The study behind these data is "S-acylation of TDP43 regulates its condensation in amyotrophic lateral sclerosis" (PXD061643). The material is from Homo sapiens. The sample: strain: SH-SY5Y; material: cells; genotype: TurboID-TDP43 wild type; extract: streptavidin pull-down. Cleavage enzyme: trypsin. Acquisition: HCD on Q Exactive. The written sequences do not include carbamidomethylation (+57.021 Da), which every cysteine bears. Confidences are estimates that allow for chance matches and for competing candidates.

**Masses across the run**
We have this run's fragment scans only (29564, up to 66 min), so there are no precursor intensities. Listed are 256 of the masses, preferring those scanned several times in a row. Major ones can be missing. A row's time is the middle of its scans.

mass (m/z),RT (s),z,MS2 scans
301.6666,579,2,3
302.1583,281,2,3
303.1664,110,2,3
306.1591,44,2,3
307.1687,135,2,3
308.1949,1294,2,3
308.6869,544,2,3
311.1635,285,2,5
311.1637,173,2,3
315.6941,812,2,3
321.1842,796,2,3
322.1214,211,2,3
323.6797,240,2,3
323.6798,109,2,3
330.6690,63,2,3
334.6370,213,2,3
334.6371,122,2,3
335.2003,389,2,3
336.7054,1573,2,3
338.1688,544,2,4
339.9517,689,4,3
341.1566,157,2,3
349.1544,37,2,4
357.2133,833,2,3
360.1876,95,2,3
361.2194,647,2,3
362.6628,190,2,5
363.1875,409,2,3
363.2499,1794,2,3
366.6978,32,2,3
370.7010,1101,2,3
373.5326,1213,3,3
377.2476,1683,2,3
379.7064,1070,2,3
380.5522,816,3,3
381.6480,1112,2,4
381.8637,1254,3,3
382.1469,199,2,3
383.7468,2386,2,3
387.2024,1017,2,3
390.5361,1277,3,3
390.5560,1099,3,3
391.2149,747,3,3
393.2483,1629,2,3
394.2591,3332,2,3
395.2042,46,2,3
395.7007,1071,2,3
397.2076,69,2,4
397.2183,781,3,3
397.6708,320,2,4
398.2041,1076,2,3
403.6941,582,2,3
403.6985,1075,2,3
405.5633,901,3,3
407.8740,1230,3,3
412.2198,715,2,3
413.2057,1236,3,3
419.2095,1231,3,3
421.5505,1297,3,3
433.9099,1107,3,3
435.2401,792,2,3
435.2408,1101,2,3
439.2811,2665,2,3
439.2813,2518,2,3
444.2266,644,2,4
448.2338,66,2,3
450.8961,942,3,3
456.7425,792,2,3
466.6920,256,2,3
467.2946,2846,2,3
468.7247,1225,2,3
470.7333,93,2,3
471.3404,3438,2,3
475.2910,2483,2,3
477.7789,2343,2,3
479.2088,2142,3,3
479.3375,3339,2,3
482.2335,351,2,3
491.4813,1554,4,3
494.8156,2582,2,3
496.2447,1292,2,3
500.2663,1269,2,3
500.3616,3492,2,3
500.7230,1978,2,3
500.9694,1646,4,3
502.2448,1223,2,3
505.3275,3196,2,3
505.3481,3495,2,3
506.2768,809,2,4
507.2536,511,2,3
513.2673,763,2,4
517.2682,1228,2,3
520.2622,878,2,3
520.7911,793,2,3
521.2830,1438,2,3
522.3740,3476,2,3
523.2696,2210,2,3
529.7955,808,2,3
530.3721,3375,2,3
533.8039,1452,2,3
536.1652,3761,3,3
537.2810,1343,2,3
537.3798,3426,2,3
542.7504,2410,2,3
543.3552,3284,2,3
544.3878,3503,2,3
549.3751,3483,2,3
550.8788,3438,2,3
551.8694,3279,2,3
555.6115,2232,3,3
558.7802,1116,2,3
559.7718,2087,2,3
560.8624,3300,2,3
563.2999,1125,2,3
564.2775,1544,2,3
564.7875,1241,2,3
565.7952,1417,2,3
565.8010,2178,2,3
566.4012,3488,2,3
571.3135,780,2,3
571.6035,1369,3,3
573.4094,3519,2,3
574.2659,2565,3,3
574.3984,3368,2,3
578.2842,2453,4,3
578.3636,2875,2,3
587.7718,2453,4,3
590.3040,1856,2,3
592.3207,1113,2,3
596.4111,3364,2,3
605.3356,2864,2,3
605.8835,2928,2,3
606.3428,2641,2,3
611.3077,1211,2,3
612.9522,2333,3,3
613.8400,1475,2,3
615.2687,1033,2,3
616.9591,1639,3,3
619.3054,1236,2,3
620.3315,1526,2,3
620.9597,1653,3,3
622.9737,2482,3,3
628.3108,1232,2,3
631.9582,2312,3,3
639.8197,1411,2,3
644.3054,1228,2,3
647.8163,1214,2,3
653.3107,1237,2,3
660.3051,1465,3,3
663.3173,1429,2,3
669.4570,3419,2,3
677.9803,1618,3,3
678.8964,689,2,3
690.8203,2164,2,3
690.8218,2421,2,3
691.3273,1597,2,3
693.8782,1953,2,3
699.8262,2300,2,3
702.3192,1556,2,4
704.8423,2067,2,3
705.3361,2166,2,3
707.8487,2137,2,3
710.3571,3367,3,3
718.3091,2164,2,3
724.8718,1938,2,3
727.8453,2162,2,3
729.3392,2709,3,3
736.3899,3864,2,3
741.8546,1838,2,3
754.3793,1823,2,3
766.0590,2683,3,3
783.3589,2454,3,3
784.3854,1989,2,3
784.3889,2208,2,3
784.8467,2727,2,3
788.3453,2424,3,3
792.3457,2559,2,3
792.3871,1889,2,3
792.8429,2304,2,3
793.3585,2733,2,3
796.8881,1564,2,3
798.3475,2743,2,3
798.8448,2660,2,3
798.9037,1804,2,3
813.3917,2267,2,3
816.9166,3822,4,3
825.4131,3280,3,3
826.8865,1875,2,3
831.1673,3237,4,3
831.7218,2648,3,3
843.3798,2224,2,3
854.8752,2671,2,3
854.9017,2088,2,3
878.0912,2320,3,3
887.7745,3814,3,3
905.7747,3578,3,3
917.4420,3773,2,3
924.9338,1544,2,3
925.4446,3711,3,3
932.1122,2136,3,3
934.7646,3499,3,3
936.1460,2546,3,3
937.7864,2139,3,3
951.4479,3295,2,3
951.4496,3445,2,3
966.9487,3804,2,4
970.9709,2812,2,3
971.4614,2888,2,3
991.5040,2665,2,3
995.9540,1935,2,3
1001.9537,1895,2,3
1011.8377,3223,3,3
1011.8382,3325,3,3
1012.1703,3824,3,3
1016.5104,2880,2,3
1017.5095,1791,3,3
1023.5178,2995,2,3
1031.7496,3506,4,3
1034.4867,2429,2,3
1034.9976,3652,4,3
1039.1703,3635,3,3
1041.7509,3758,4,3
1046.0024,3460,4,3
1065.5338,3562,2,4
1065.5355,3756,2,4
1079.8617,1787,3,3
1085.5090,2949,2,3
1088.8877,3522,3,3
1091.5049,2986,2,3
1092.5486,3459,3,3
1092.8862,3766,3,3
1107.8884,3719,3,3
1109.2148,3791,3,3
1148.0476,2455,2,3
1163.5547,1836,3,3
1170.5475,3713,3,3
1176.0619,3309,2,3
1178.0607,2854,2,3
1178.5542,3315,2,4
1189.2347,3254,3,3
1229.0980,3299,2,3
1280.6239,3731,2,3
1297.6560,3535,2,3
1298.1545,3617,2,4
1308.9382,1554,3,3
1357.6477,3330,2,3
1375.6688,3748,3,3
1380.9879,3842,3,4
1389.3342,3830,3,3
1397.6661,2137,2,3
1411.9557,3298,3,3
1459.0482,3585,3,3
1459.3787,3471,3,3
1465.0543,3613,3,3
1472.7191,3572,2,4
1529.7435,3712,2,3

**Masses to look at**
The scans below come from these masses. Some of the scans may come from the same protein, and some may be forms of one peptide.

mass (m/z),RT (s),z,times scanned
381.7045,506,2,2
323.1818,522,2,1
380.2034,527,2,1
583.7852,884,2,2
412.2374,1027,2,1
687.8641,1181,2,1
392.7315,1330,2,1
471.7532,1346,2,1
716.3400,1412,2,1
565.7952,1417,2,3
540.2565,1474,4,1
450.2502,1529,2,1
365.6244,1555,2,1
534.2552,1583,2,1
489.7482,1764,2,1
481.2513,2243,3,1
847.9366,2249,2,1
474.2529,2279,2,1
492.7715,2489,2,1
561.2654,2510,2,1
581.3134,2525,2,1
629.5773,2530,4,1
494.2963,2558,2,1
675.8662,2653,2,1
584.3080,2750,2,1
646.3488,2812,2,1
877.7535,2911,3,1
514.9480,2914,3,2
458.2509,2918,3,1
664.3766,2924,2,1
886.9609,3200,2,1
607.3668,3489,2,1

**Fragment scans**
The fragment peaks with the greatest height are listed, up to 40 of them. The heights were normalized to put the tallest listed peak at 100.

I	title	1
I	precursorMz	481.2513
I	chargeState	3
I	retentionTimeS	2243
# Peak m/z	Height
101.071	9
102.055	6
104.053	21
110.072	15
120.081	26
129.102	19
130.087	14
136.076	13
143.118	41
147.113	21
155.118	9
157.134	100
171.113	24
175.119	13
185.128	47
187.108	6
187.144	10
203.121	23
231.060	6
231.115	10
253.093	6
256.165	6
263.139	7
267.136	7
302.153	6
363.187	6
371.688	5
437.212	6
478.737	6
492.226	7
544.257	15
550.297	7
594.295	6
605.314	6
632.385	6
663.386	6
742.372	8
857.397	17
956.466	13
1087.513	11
Rank 1: ALAVMVDHLESEK (99%)
Source protein: Cytoskeleton-associated protein 5 (CKAP5, Q14008)
Fragment ions: imm(E) 102.055, imm(M) 104.053, imm(H) 110.072, y1-H2O 129.102, y1-NH3 130.087, int(AV-CO) 143.118, y1 147.113, a2 157.134, int(AV) 171.113, b2 185.128, int(VM-CO) 203.121, int(VM) 231.115, int(DH) 253.093, b3 256.165, int(AVM) 302.153, y3 363.187, y6++ 371.688, y8++ 478.737, y4 492.226, y9++ 544.257, y5 605.314, y6 742.372, y7 857.397, y8 956.466, y9 1087.513

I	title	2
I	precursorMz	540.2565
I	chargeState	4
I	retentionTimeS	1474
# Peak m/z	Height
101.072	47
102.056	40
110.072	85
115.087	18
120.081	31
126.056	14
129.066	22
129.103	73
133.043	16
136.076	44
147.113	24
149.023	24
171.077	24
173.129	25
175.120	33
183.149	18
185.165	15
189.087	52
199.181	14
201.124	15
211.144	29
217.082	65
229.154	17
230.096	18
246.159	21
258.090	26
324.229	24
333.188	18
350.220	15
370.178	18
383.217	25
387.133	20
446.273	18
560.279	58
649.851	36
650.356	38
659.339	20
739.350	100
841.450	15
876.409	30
Rank 1: SEEPCEQPLLVHPSGDHAR (90%)
Source protein: Ubiquitin carboxyl-terminal hydrolase 42 (USP42, Q9H9J4)
Fragment ions: imm(Q) 101.072, imm(E) 102.056, imm(H) 110.072, imm(C(cam)) 133.043, y1 175.120, a2 189.087, b2 217.082, y2 246.159, int(PLL) 324.229, int(LVH) 350.220, y7++ 370.178, y3 383.217, int(EPC) 387.133, y12++ 649.851, y12++ isotope 650.356, y7 739.350, y8 876.409

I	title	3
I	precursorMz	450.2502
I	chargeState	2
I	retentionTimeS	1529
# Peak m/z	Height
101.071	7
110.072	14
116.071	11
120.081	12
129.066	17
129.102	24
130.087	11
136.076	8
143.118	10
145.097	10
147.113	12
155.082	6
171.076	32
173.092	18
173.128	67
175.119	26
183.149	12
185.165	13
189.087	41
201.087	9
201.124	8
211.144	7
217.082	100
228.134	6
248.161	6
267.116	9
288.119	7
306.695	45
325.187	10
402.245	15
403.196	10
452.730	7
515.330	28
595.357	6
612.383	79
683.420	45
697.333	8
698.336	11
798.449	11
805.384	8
Rank 1: TDAPLNIR (99%)
Source protein: Heat shock protein 75 kDa, mitochondrial (TRAP1, Q12931)
Fragment ions: y1 175.119, int(PL-CO) 183.149, a2 189.087, int(PL) 211.144, b2 217.082, int(LN) 228.134, b3 288.119, y5++ 306.695, int(PLN) 325.187, y3 402.245, y4 515.330, y5-NH3 595.357, y5 612.383, y6 683.420, y7 798.449

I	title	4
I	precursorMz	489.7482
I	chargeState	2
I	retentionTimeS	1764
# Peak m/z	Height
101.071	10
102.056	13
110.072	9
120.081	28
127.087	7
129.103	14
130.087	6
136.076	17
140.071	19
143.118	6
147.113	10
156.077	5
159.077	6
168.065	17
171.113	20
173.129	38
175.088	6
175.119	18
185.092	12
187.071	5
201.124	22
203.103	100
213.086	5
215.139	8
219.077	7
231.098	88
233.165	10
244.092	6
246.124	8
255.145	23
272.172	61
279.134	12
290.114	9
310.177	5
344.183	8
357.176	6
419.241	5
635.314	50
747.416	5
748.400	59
Rank 1: TELFSEPR (95%)
Source protein: Coiled-coil domain-containing protein 117 (CCDC117, Q8IWD4)
Fragment ions: imm(E) 102.056, imm(F) 120.081, y1 175.119, a2 203.103, b2-H2O 213.086, b2 231.098, y2-NH3 255.145, y2 272.172, b3 344.183, y5 635.314, y6 748.400

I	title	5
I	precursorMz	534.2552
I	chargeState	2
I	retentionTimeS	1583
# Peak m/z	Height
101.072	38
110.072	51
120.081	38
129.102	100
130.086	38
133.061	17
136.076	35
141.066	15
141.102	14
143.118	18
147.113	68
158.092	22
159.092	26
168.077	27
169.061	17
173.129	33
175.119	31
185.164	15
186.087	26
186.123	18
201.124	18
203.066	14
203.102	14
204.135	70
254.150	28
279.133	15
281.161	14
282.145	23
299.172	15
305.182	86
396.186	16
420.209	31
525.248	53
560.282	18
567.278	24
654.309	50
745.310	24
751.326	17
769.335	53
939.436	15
Rank 1: QGLDSFDTGK (99%)
Source protein: Elongin-A (ELOA, Q14241)
Fragment ions: a1 101.072, imm(F) 120.081, y1-H2O 129.102, y1-NH3 130.086, y1 147.113, a2 158.092, b2-H2O 168.077, b2-NH3 169.061, b2 186.087, y2-H2O 186.123, int(DS) 203.066, y2 204.135, b3-H2O 281.161, b3-NH3 282.145, b3 299.172, y3 305.182, b4-H2O 396.186, y4 420.209, p-H2O++ 525.248, y5 567.278, y6 654.309, b7-H2O 745.310, y7-H2O 751.326, y7 769.335, y9 939.436

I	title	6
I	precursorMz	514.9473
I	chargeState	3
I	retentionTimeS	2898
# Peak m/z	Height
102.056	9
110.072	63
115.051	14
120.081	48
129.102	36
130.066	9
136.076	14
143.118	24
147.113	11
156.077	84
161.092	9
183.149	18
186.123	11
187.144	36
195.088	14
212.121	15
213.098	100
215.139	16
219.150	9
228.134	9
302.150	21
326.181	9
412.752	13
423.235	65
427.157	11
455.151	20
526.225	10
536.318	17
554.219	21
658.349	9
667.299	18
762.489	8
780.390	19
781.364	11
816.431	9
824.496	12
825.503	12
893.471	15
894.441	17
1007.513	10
Rank 1: GGLSDDHVLILPIGH (99%)
Source protein: CWF19-like protein 1 (CWF19L1, Q69YN2)
Fragment ions: imm(H) 110.072, b2 115.051, y1 156.077, y2-H2O 195.088, y4++ 212.121, y2 213.098, b3 228.134, y3 326.181, y4 423.235, int(SDDH) 455.151, y5 536.318, y12++ 658.349, y7 762.489, b9 894.441, b10 1007.513

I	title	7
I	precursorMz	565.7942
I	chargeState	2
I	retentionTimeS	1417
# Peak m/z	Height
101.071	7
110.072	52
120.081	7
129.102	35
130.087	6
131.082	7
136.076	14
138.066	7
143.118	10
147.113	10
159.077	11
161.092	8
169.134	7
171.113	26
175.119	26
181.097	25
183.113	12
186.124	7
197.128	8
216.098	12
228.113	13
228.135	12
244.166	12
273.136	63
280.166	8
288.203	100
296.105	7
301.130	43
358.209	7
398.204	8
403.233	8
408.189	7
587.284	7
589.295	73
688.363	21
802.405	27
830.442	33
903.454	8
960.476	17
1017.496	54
Rank 1: IGGTNVGEDIR (99%)
Source protein: Eukaryotic initiation factor 4A-III (EIF4A3, P38919)
Fragment ions: int(GT-CO) 131.082, a2 143.118, int(GT) 159.077, b2 171.113, y1 175.119, int(TN) 216.098, b3 228.135, y2 288.203, y3 403.233, y5 589.295, y6 688.363, y7 802.405, y8 903.454, y9 960.476, y10 1017.496

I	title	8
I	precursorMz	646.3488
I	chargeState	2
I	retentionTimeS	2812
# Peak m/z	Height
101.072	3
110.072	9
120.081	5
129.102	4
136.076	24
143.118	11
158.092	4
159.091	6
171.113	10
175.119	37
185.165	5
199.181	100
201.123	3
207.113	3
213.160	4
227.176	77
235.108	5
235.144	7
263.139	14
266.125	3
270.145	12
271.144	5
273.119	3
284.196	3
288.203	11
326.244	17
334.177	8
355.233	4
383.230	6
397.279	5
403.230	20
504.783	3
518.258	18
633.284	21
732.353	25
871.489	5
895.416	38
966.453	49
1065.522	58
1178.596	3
Rank 1: LIVAYVDDLDR (99%)
Source protein: Transcription elongation regulator 1 (TCERG1, O14776)
Fragment ions: imm(Y) 136.076, int(VA-CO) 143.118, y1-NH3 158.092, int(VA) 171.113, y1 175.119, int(IV-CO) 185.165, a2 199.181, int(AY-CO) 207.113, int(IV) 213.160, b2 227.176, int(AY) 235.108, int(YV-CO) 235.144, int(YV) 263.139, y2-NH3 273.119, int(IVA) 284.196, b3 326.244, int(VAY) 334.177, b4 397.279, y3 403.230, y4 518.258, y5 633.284, y6 732.353, y7 895.416, y8 966.453, y9 1065.522, y10 1178.596

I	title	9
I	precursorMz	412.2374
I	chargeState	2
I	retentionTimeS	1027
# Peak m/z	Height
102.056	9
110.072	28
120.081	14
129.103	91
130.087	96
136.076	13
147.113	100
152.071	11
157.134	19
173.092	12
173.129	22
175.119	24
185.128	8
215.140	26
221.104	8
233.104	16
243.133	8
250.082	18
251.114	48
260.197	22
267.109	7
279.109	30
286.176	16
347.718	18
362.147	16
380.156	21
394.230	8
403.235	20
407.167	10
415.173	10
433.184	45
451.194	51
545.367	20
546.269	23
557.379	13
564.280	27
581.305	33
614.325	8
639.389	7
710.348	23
Rank 1: PSHELLK (95%)
Source protein: La-related protein 1 (LARP1, Q6PKG0) (or a close relative)
Fragment ions: imm(E) 102.056, imm(H) 110.072, y1-H2O 129.103, y1-NH3 130.087, y1 147.113, int(EL-CO) 215.140, int(EL) 243.133, y2 260.197, int(HE) 267.109, p-H2O++ 403.235, b4-H2O 433.184, b4 451.194, b5-H2O 546.269, b5 564.280, y5 639.389

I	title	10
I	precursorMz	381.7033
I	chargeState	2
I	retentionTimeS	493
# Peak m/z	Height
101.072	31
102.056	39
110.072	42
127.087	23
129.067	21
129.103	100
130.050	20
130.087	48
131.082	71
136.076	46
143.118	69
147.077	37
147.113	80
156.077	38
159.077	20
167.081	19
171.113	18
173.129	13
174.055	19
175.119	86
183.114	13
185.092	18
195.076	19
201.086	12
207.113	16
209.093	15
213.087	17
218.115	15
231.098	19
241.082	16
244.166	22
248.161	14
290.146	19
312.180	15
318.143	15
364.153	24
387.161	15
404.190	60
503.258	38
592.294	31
Rank 1: SAQETVK (30%)
Source protein: WASH complex subunit 2A (WASHC2A, Q641Q2) (or a close relative), if the peptide is right
Fragment ions: imm(Q) 101.072, imm(E) 102.056, y1-H2O 129.103, y1-NH3 130.087, a2 131.082, y1 147.113, b2 159.077

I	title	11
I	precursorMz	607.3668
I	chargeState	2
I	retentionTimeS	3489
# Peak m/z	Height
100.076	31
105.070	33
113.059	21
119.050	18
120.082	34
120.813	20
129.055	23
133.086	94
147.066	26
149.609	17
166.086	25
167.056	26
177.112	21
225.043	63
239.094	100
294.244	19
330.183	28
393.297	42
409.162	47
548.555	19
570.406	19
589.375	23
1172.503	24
Rank 1: none found

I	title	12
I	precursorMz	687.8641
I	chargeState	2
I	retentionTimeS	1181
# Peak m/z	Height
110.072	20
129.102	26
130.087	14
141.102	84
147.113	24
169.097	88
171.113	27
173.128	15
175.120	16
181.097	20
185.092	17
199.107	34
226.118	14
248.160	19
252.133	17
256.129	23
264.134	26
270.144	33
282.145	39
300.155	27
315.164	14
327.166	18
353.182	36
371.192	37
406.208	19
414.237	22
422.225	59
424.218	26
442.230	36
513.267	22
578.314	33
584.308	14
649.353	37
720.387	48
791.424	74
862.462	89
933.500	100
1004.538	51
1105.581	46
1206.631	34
Rank 1: APTTAAAAAAGVSSTK (99%)
Source protein: Melanoma-associated antigen B2 (MAGEB2, O15479)
Fragment ions: y1-H2O 129.102, y1-NH3 130.087, a2 141.102, y1 147.113, b2 169.097, int(PT-CO) 171.113, int(PT-H2O) 181.097, int(PT) 199.107, y2 248.160, b3-H2O 252.133, b3 270.144, int(PTT-H2O) 282.145, int(PTT) 300.155, int(TAAA) 315.164, b4-H2O 353.182, b4 371.192, a5 414.237, y4 422.225, b5-H2O 424.218, b5 442.230, b6 513.267, y6 578.314, b7 584.308, y7 649.353, y8 720.387, y9 791.424, y10 862.462, y11 933.500, y12 1004.538, y13 1105.581, y14 1206.631

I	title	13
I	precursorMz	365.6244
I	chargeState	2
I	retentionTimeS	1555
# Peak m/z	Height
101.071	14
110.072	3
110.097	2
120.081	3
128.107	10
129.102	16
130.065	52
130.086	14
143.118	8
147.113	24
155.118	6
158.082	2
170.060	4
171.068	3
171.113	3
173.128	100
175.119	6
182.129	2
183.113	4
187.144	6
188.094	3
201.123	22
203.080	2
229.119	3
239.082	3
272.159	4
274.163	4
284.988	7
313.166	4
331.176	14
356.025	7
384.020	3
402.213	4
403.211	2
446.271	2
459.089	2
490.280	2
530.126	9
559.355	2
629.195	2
Rank 1: no reliable match

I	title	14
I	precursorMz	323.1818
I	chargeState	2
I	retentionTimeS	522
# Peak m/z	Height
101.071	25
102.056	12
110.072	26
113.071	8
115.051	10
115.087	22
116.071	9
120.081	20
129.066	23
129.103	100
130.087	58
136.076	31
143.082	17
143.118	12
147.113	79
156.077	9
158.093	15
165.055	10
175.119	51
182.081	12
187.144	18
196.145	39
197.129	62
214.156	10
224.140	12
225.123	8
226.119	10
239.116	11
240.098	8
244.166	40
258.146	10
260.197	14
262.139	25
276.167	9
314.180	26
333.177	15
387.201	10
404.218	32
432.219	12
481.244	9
Rank 1: AGLAADK (95%)
Source protein: Cytoskeleton-associated protein 5 (CKAP5, Q14008) (or a close relative)
Fragment ions: a2 101.071, b2 129.066, y1-H2O 129.103, y1-NH3 130.087, y1 147.113, a3 214.156, b3-H2O 224.140, y2 262.139, p-H2O++ 314.180, y3 333.177, y4 404.218, b6-H2O 481.244

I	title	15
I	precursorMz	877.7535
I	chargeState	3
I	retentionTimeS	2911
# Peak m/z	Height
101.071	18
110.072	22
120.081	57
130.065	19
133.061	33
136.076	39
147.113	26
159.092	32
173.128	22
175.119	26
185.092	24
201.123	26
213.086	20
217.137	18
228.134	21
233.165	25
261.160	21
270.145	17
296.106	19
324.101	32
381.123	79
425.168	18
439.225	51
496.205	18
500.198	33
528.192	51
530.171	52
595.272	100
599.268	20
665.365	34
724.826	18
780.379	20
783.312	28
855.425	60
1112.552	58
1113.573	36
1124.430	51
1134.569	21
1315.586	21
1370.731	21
Rank 1: FLPPDDAVPSDDDLGTVPDYNQLK (90%)
Source protein: Host cell factor 1 (HCFC1, P51610)
Fragment ions: imm(Q) 101.071, imm(F) 120.081, imm(Y) 136.076, y1 147.113, a2 233.165, b2 261.160, int(PPDD) 425.168, y7++ 439.225, int(PPDDA) 496.205, int(PSDDD) 530.171, int(PPDDAV) 595.272, y5 665.365, b8 855.425, y10 1134.569

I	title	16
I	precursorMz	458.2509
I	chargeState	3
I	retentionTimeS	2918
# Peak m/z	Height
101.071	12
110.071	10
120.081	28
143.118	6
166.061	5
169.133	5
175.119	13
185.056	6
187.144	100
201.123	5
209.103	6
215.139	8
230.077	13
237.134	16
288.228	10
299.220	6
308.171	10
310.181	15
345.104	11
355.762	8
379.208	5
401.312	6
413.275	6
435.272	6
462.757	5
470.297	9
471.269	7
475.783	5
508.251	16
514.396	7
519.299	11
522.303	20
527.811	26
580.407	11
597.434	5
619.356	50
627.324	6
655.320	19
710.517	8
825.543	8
Rank 1: VHAAEFVPSFLR (99%)
Source protein: Isoform 2 of Eukaryotic peptide chain release factor GTP-binding subunit ERF3A (GSPT1, P15170-2) (or a close relative)
Fragment ions: imm(H) 110.071, imm(F) 120.081, y1 175.119, b2 237.134, b3 308.171, y5++ 310.181, b4 379.208, y3 435.272, b5 508.251, y4 522.303, y5 619.356, a6 627.324, b6 655.320

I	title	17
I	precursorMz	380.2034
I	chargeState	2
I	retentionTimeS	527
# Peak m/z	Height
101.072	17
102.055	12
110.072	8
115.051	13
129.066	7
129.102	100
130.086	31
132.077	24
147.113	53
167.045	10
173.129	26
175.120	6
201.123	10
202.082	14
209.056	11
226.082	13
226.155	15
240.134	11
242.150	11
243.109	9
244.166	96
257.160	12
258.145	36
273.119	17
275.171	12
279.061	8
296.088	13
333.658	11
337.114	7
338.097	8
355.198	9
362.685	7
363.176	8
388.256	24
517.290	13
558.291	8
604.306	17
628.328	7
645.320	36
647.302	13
Rank 1: QENIAGK (60%); alternatively QNEIAGK (25%)
Two adjacent residues could be the other way round.
Source protein: Isoform 2 of B-cell lymphoma/leukemia 11B (BCL11B, Q9C0K0-2), if the peptide is right
Fragment ions for the first candidate: a1 101.072, imm(E) 102.055, y1-H2O 129.102, y1-NH3 130.086, y1 147.113, int(IAG) 242.150, y3-H2O 257.160, y3-NH3 258.145, y3 275.171, y4 388.256

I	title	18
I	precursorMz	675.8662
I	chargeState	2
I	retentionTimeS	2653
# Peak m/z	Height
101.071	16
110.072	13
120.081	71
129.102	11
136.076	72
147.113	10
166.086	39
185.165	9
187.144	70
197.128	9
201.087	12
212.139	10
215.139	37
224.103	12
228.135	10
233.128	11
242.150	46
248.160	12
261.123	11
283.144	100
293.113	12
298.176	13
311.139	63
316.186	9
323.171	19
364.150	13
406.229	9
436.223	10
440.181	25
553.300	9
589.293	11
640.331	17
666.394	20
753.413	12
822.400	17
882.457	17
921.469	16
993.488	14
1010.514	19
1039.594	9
Rank 1: AGLVQEISFGTTK (99%)
Source protein: T-complex protein 1 subunit epsilon (CCT5, P48643)
Fragment ions: a2 101.071, imm(F) 120.081, y1-H2O 129.102, y1 147.113, b3 242.150, y2 248.160, y4 406.229, y5 553.300, y6 640.331, y7 753.413, y8 882.457, y9-NH3 993.488, y9 1010.514

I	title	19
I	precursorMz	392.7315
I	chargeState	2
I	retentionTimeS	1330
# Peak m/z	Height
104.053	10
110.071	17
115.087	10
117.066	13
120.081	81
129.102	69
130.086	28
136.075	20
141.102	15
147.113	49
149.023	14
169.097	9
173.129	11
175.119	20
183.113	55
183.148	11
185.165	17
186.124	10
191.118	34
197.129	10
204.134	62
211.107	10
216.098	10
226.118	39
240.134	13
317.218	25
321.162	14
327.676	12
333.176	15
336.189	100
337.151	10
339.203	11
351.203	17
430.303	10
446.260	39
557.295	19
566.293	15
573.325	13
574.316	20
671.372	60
Rank 1: LPQLGEK (85%)
Source protein: Cell cycle and apoptosis regulator protein 2 (CCAR2, Q8N163)
Fragment ions: y1-H2O 129.102, y1-NH3 130.086, y1 147.113, a2 183.148, y6-NH3++ 327.676, y3 333.176, y6++ 336.189, b3 339.203, y4 446.260, y5-NH3 557.295, y5 574.316, y6 671.372

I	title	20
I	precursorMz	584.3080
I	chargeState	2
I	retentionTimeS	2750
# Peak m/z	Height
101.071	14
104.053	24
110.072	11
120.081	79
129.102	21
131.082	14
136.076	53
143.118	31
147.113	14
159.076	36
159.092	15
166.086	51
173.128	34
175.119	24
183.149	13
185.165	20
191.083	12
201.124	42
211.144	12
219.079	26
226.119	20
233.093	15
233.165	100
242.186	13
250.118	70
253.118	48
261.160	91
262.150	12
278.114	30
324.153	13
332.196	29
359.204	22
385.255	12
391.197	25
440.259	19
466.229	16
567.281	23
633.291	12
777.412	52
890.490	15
Rank 1: NYLPITFGDK (99%)
Source protein: Stalled ribosome sensor GCN1 (GCN1, Q92616)
Fragment ions: imm(F) 120.081, y1-H2O 129.102, imm(Y) 136.076, y1 147.113, a2 250.118, b2 278.114, b3 391.197, y4 466.229, y5 567.281, y7 777.412, y8 890.490

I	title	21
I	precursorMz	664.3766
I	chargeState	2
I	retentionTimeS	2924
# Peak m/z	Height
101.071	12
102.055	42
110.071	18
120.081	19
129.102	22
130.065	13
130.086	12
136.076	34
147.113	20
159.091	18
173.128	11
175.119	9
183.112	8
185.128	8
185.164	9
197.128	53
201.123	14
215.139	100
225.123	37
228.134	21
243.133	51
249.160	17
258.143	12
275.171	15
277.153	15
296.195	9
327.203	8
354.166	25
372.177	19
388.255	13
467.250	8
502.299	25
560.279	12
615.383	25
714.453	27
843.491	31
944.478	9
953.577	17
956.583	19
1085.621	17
Rank 1: ELELEVINLQK (99%)
Source protein: Chromosome-associated kinesin KIF4A (KIF4A, O95239)
Fragment ions: imm(Q) 101.071, a1 102.055, y1-H2O 129.102, y1-NH3 130.086, y1 147.113, a2 215.139, b2-H2O 225.123, int(IN) 228.134, b2 243.133, y2-NH3 258.143, y2 275.171, int(VIN) 327.203, b3-H2O 354.166, b3 372.177, y3 388.255, b4-H2O 467.250, y4 502.299, y5 615.383, y6 714.453, y7 843.491, y8 956.583, y9 1085.621

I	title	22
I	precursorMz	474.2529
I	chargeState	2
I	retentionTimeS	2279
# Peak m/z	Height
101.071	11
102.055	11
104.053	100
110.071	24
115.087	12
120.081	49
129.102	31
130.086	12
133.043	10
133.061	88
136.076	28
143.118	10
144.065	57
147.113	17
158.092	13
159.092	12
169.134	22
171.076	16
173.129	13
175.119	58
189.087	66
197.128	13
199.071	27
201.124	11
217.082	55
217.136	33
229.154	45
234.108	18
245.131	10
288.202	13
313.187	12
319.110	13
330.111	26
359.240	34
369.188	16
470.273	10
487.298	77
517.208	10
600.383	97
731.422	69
Rank 1: DTMLQALR (99%)
Source protein: Stalled ribosome sensor GCN1 (GCN1, Q92616)
Fragment ions: imm(Q) 101.071, imm(M) 104.053, y1-NH3 158.092, y1 175.119, a2 189.087, b2-H2O 199.071, b2 217.082, int(ML-CO) 217.136, int(ML) 245.131, y2 288.202, int(LQA) 313.187, b3-H2O 330.111, y3 359.240, y4-NH3 470.273, y4 487.298, y5 600.383, y6 731.422

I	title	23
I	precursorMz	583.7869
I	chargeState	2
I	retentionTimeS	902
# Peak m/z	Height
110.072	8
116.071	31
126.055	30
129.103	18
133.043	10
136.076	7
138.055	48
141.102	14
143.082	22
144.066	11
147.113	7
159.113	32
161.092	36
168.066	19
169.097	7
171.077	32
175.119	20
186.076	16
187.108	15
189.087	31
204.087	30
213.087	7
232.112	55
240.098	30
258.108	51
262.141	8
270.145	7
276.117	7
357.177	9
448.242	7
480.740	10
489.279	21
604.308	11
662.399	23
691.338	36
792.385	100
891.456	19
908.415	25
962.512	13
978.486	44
Rank 1: STSVTSDNLSR (99%)
Source protein: Microtubule-associated protein RP/EB family member 1 (MAPRE1, Q15691)
Fragment ions: int(SV-CO) 159.113, a2 161.092, int(SV-H2O) 169.097, b2-H2O 171.077, y1 175.119, int(SV) 187.108, b2 189.087, b3-H2O 258.108, b3 276.117, b4-H2O 357.177, y9-H2O++ 480.740, y4 489.279, y5 604.308, y6 691.338, y7 792.385, y8 891.456, y9 978.486

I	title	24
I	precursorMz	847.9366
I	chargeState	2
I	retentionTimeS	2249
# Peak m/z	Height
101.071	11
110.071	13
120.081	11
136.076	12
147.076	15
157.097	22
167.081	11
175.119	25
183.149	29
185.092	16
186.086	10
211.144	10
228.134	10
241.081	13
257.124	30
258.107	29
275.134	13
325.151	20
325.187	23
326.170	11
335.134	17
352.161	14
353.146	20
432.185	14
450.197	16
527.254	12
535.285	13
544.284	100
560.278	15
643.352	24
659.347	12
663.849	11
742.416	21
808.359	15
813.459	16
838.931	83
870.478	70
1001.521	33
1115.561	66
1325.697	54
Rank 1: QGPSPINMGAVVPQGSR (99%)
Source protein: Cleavage stimulation factor subunit 2 (CSTF2, P33240)
Fragment ions: a1 101.071, int(PS-CO) 157.097, int(PS-H2O) 167.081, y1 175.119, int(PI-CO) 183.149, int(PS) 185.092, b2 186.086, int(PI) 211.144, int(IN) 228.134, int(PIN) 325.187, b4-H2O 352.161, b4-NH3 353.146, b5-NH3 450.197, y5-NH3 527.254, y5 544.284, y6 643.352, y7 742.416, b8-NH3 808.359, y8 813.459, p-H2O++ 838.931, y9 870.478, y10 1001.521, y11 1115.561, y13 1325.697

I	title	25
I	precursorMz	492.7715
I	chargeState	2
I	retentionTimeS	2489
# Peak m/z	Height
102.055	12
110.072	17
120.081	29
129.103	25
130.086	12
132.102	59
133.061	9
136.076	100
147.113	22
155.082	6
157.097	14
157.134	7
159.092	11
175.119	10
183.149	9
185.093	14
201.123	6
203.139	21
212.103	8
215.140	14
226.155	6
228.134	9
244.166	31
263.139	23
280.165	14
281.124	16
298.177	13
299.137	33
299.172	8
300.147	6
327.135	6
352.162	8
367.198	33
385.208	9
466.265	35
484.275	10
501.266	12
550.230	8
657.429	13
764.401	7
Rank 1: SPISVPGGSAL (99%)
Source protein: Host cell factor 1 (HCFC1, P51610)
Fragment ions: y1 132.102, a2 157.097, b2 185.093, y2 203.139, int(PGG) 212.103, b3-H2O 280.165, b3 298.177, int(PGGS) 299.137, b4-H2O 367.198, b4 385.208, b5-H2O 466.265, b5 484.275, y6 501.266, b9-H2O 764.401

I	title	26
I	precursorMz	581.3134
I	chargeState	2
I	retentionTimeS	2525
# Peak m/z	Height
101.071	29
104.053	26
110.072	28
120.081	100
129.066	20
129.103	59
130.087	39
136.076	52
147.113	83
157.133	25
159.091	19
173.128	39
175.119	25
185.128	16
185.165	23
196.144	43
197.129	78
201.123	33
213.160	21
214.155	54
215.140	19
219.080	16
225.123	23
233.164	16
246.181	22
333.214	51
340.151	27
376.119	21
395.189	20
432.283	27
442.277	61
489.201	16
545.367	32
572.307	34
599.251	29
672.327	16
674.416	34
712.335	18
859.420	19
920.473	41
Rank 1: QLDMELVSVK (99%)
Source protein: REST corepressor 1 (RCOR1, Q9UKL0)
Fragment ions: a1 101.071, imm(M) 104.053, y1-H2O 129.103, y1-NH3 130.087, y1 147.113, int(LV-CO) 185.165, int(LV) 213.160, a2 214.155, b2-NH3 225.123, y2 246.181, y3 333.214, b3-NH3 340.151, int(DME) 376.119, y4 432.283, int(LDME) 489.201, y5 545.367, p-H2O++ 572.307, b5-H2O 599.251, b6-H2O 712.335, y8 920.473

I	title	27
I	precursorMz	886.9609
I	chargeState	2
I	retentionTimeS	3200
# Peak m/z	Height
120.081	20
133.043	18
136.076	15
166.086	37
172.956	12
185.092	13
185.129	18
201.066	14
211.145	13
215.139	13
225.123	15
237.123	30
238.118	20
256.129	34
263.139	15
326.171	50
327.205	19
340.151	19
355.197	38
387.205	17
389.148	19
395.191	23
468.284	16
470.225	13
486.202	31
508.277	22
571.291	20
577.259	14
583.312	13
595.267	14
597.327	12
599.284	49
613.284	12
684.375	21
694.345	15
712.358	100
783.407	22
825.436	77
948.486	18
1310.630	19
Rank 1: ELDPSAVLPLDCLLAF (90%)
Source protein: Cell cycle and apoptosis regulator protein 2 (CCAR2, Q8N163)
Fragment ions: imm(F) 120.081, imm(C(cam)) 133.043, y1 166.086, int(PS) 185.092, int(LA) 185.129, int(LP) 211.145, a2 215.139, b2-H2O 225.123, y2 237.123, int(PSA-H2O) 238.118, int(PSA) 256.129, int(LDP) 326.171, b3-H2O 340.151, int(PSAV) 355.197, int(CLL) 387.205, int(LDC) 389.148, int(PSAVL) 468.284, int(PLDC) 486.202, b6-H2O 595.267, int(PLDCL) 599.284, b6 613.284, b7-H2O 694.345, b7 712.358, b8 825.436, y8 948.486, b12 1310.630

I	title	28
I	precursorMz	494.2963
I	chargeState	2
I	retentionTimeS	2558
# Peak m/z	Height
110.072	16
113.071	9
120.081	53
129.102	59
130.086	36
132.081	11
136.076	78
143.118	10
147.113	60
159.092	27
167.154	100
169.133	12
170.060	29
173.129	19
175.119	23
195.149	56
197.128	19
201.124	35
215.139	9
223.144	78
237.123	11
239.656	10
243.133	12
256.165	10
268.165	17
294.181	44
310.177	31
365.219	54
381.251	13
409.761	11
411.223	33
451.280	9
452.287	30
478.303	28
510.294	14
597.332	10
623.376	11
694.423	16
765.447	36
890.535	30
Rank 1: VIAPLEAFK (95%)
Source protein: Uncharacterized protein C10orf120 (C10orf120, Q5SQS8)
Fragment ions: imm(F) 120.081, y1-H2O 129.102, y1-NH3 130.086, y1 147.113, b2-H2O 195.149, y2 294.181, y3 365.219, b4 381.251, int(APLE) 411.223, b6 623.376, b7 694.423

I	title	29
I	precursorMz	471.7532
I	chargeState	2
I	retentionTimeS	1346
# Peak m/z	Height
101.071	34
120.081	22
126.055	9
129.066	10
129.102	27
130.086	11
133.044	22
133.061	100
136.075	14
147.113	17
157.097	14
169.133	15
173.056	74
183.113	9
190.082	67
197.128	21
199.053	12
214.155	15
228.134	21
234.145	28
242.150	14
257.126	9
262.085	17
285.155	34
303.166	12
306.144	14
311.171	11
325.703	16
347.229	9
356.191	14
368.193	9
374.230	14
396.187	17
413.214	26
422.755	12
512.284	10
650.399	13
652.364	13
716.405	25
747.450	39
Rank 1: VGAGLQNLGN (98%)
Source protein: Ubiquitin carboxyl-terminal hydrolase 42 (USP42, Q9H9J4)
Fragment ions: imm(Q) 101.071, int(GA) 129.066, a2 129.102, y1 133.061, b2 157.097, y2-NH3 173.056, y2 190.082, int(LQ-CO) 214.155, b3 228.134, int(LQ) 242.150, b4 285.155, y3 303.166, int(LQN) 356.191, int(GLQN) 413.214

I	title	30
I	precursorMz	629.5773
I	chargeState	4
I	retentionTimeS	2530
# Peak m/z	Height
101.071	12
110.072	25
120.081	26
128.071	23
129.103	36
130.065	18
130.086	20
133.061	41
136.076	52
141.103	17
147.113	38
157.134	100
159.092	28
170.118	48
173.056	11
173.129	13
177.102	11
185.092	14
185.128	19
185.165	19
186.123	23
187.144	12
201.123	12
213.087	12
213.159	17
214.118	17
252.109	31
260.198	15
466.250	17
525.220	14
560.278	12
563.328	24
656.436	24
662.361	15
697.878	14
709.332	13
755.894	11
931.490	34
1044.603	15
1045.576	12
Rank 1: AIGGHWSPSLDGPDPEKDPSVLIK (90%)
Source protein: Cell division cycle and apoptosis regulator protein 1 (CCAR1, Q8IX12)
Fragment ions: imm(H) 110.072, y1-H2O 129.103, y1-NH3 130.086, y1 147.113, a2 157.134, imm(W) 159.092, b2 185.128, y3++ 187.144, int(GGH) 252.109, y2 260.198, y10++ 563.328, y6 656.436, y13++ 697.878, b7 709.332

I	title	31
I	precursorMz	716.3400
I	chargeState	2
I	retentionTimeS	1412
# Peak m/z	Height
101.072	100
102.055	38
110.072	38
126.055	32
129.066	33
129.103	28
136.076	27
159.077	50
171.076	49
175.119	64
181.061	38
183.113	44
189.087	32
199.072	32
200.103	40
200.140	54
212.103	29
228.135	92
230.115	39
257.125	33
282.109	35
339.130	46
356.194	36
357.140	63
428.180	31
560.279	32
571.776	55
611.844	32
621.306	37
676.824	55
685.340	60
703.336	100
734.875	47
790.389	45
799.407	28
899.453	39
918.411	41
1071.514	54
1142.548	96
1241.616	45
Rank 1: TQGQVPDSLTDDR (55%); alternatively TSNERPGSGQGQGR picked at isotope +1 (5%)
The evidence is split between these peptides.
Source protein: Histone-lysine N-methyltransferase SETD2 (SETD2, Q9BYW2), if the peptide is right
Fragment ions for the first candidate: imm(Q) 101.072, y1 175.119, b2-H2O 212.103, b2 230.115, y8 918.411, b11 1142.548

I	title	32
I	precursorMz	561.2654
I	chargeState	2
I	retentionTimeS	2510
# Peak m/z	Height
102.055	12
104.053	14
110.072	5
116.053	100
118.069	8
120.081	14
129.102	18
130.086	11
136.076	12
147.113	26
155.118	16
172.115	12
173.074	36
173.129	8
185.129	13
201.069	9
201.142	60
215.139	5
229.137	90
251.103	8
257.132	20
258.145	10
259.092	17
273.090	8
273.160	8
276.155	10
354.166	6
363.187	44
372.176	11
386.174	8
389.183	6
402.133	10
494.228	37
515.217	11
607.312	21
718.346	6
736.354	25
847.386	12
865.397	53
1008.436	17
Rank 1: no reliable match

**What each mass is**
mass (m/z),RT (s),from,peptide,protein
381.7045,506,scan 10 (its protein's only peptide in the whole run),SAQETVK (only a guess),"WASHC2A (or a close relative), if the peptide is right (rests on one peptide)"
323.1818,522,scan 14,AGLAADK,CKAP5 (or a close relative)
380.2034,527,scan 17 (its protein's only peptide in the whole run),QENIAGK (uncertain),"BCL11B, if the peptide is right (rests on one peptide)"
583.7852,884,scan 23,STSVTSDNLSR,MAPRE1
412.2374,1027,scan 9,PSHELLK,LARP1 (or a close relative)
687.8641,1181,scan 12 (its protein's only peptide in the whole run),APTTAAAAAAGVSSTK,MAGEB2 (rests on one peptide)
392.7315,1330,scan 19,LPQLGEK,CCAR2
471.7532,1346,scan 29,VGAGLQNLGN,USP42
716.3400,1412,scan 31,TQGQVPDSLTDDR (uncertain),"SETD2, if the peptide is right"
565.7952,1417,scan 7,IGGTNVGEDIR,EIF4A3
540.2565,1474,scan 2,SEEPCEQPLLVHPSGDHAR,USP42
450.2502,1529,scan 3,TDAPLNIR,TRAP1
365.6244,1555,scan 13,unknown,-
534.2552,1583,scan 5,QGLDSFDTGK,ELOA
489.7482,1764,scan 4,TELFSEPR,CCDC117
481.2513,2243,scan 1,ALAVMVDHLESEK,CKAP5
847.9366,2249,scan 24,QGPSPINMGAVVPQGSR,CSTF2
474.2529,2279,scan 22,DTMLQALR,GCN1
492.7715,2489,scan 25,SPISVPGGSAL,HCFC1
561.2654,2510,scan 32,unknown,-
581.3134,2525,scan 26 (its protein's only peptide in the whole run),QLDMELVSVK,RCOR1 (rests on one peptide)
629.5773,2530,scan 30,AIGGHWSPSLDGPDPEKDPSVLIK,CCAR1
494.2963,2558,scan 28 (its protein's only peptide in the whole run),VIAPLEAFK,C10orf120 (rests on one peptide)
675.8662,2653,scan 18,AGLVQEISFGTTK,CCT5
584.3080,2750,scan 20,NYLPITFGDK,GCN1
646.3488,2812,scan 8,LIVAYVDDLDR,TCERG1
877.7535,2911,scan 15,FLPPDDAVPSDDDLGTVPDYNQLK,HCFC1
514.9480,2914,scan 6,GGLSDDHVLILPIGH,CWF19L1
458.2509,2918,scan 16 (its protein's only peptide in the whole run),VHAAEFVPSFLR,GSPT1 (or a close relative) (rests on one peptide)
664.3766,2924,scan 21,ELELEVINLQK,KIF4A
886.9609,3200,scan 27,ELDPSAVLPLDCLLAF,CCAR2
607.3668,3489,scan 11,unknown,-

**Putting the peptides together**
- Scans 1 and 14: 2 peptides of Cytoskeleton-associated protein 5 (CKAP5, Q14008). These scans cover residues 505-511 and 1223-1235 of its 2032 residues. 1 of the peptides could also come from a close relative.
- Scans 2 and 29: 2 peptides of Ubiquitin carboxyl-terminal hydrolase 42 (USP42, Q9H9J4). These scans cover residues 109-118 and 863-881 of its 1324 residues.
- Scans 15 and 25: 2 peptides of Host cell factor 1 (HCFC1, P51610). These scans cover residues 666-676 and 1829-1852 of its 2035 residues.
- Scans 19 and 27: 2 peptides of Cell cycle and apoptosis regulator protein 2 (CCAR2, Q8N163). These scans cover residues 87-93 and 694-709 of its 923 residues.
- Scans 20 and 22: 2 peptides of Stalled ribosome sensor GCN1 (GCN1, Q92616). These scans cover residues 1761-1770 and 2402-2409 of its 2671 residues.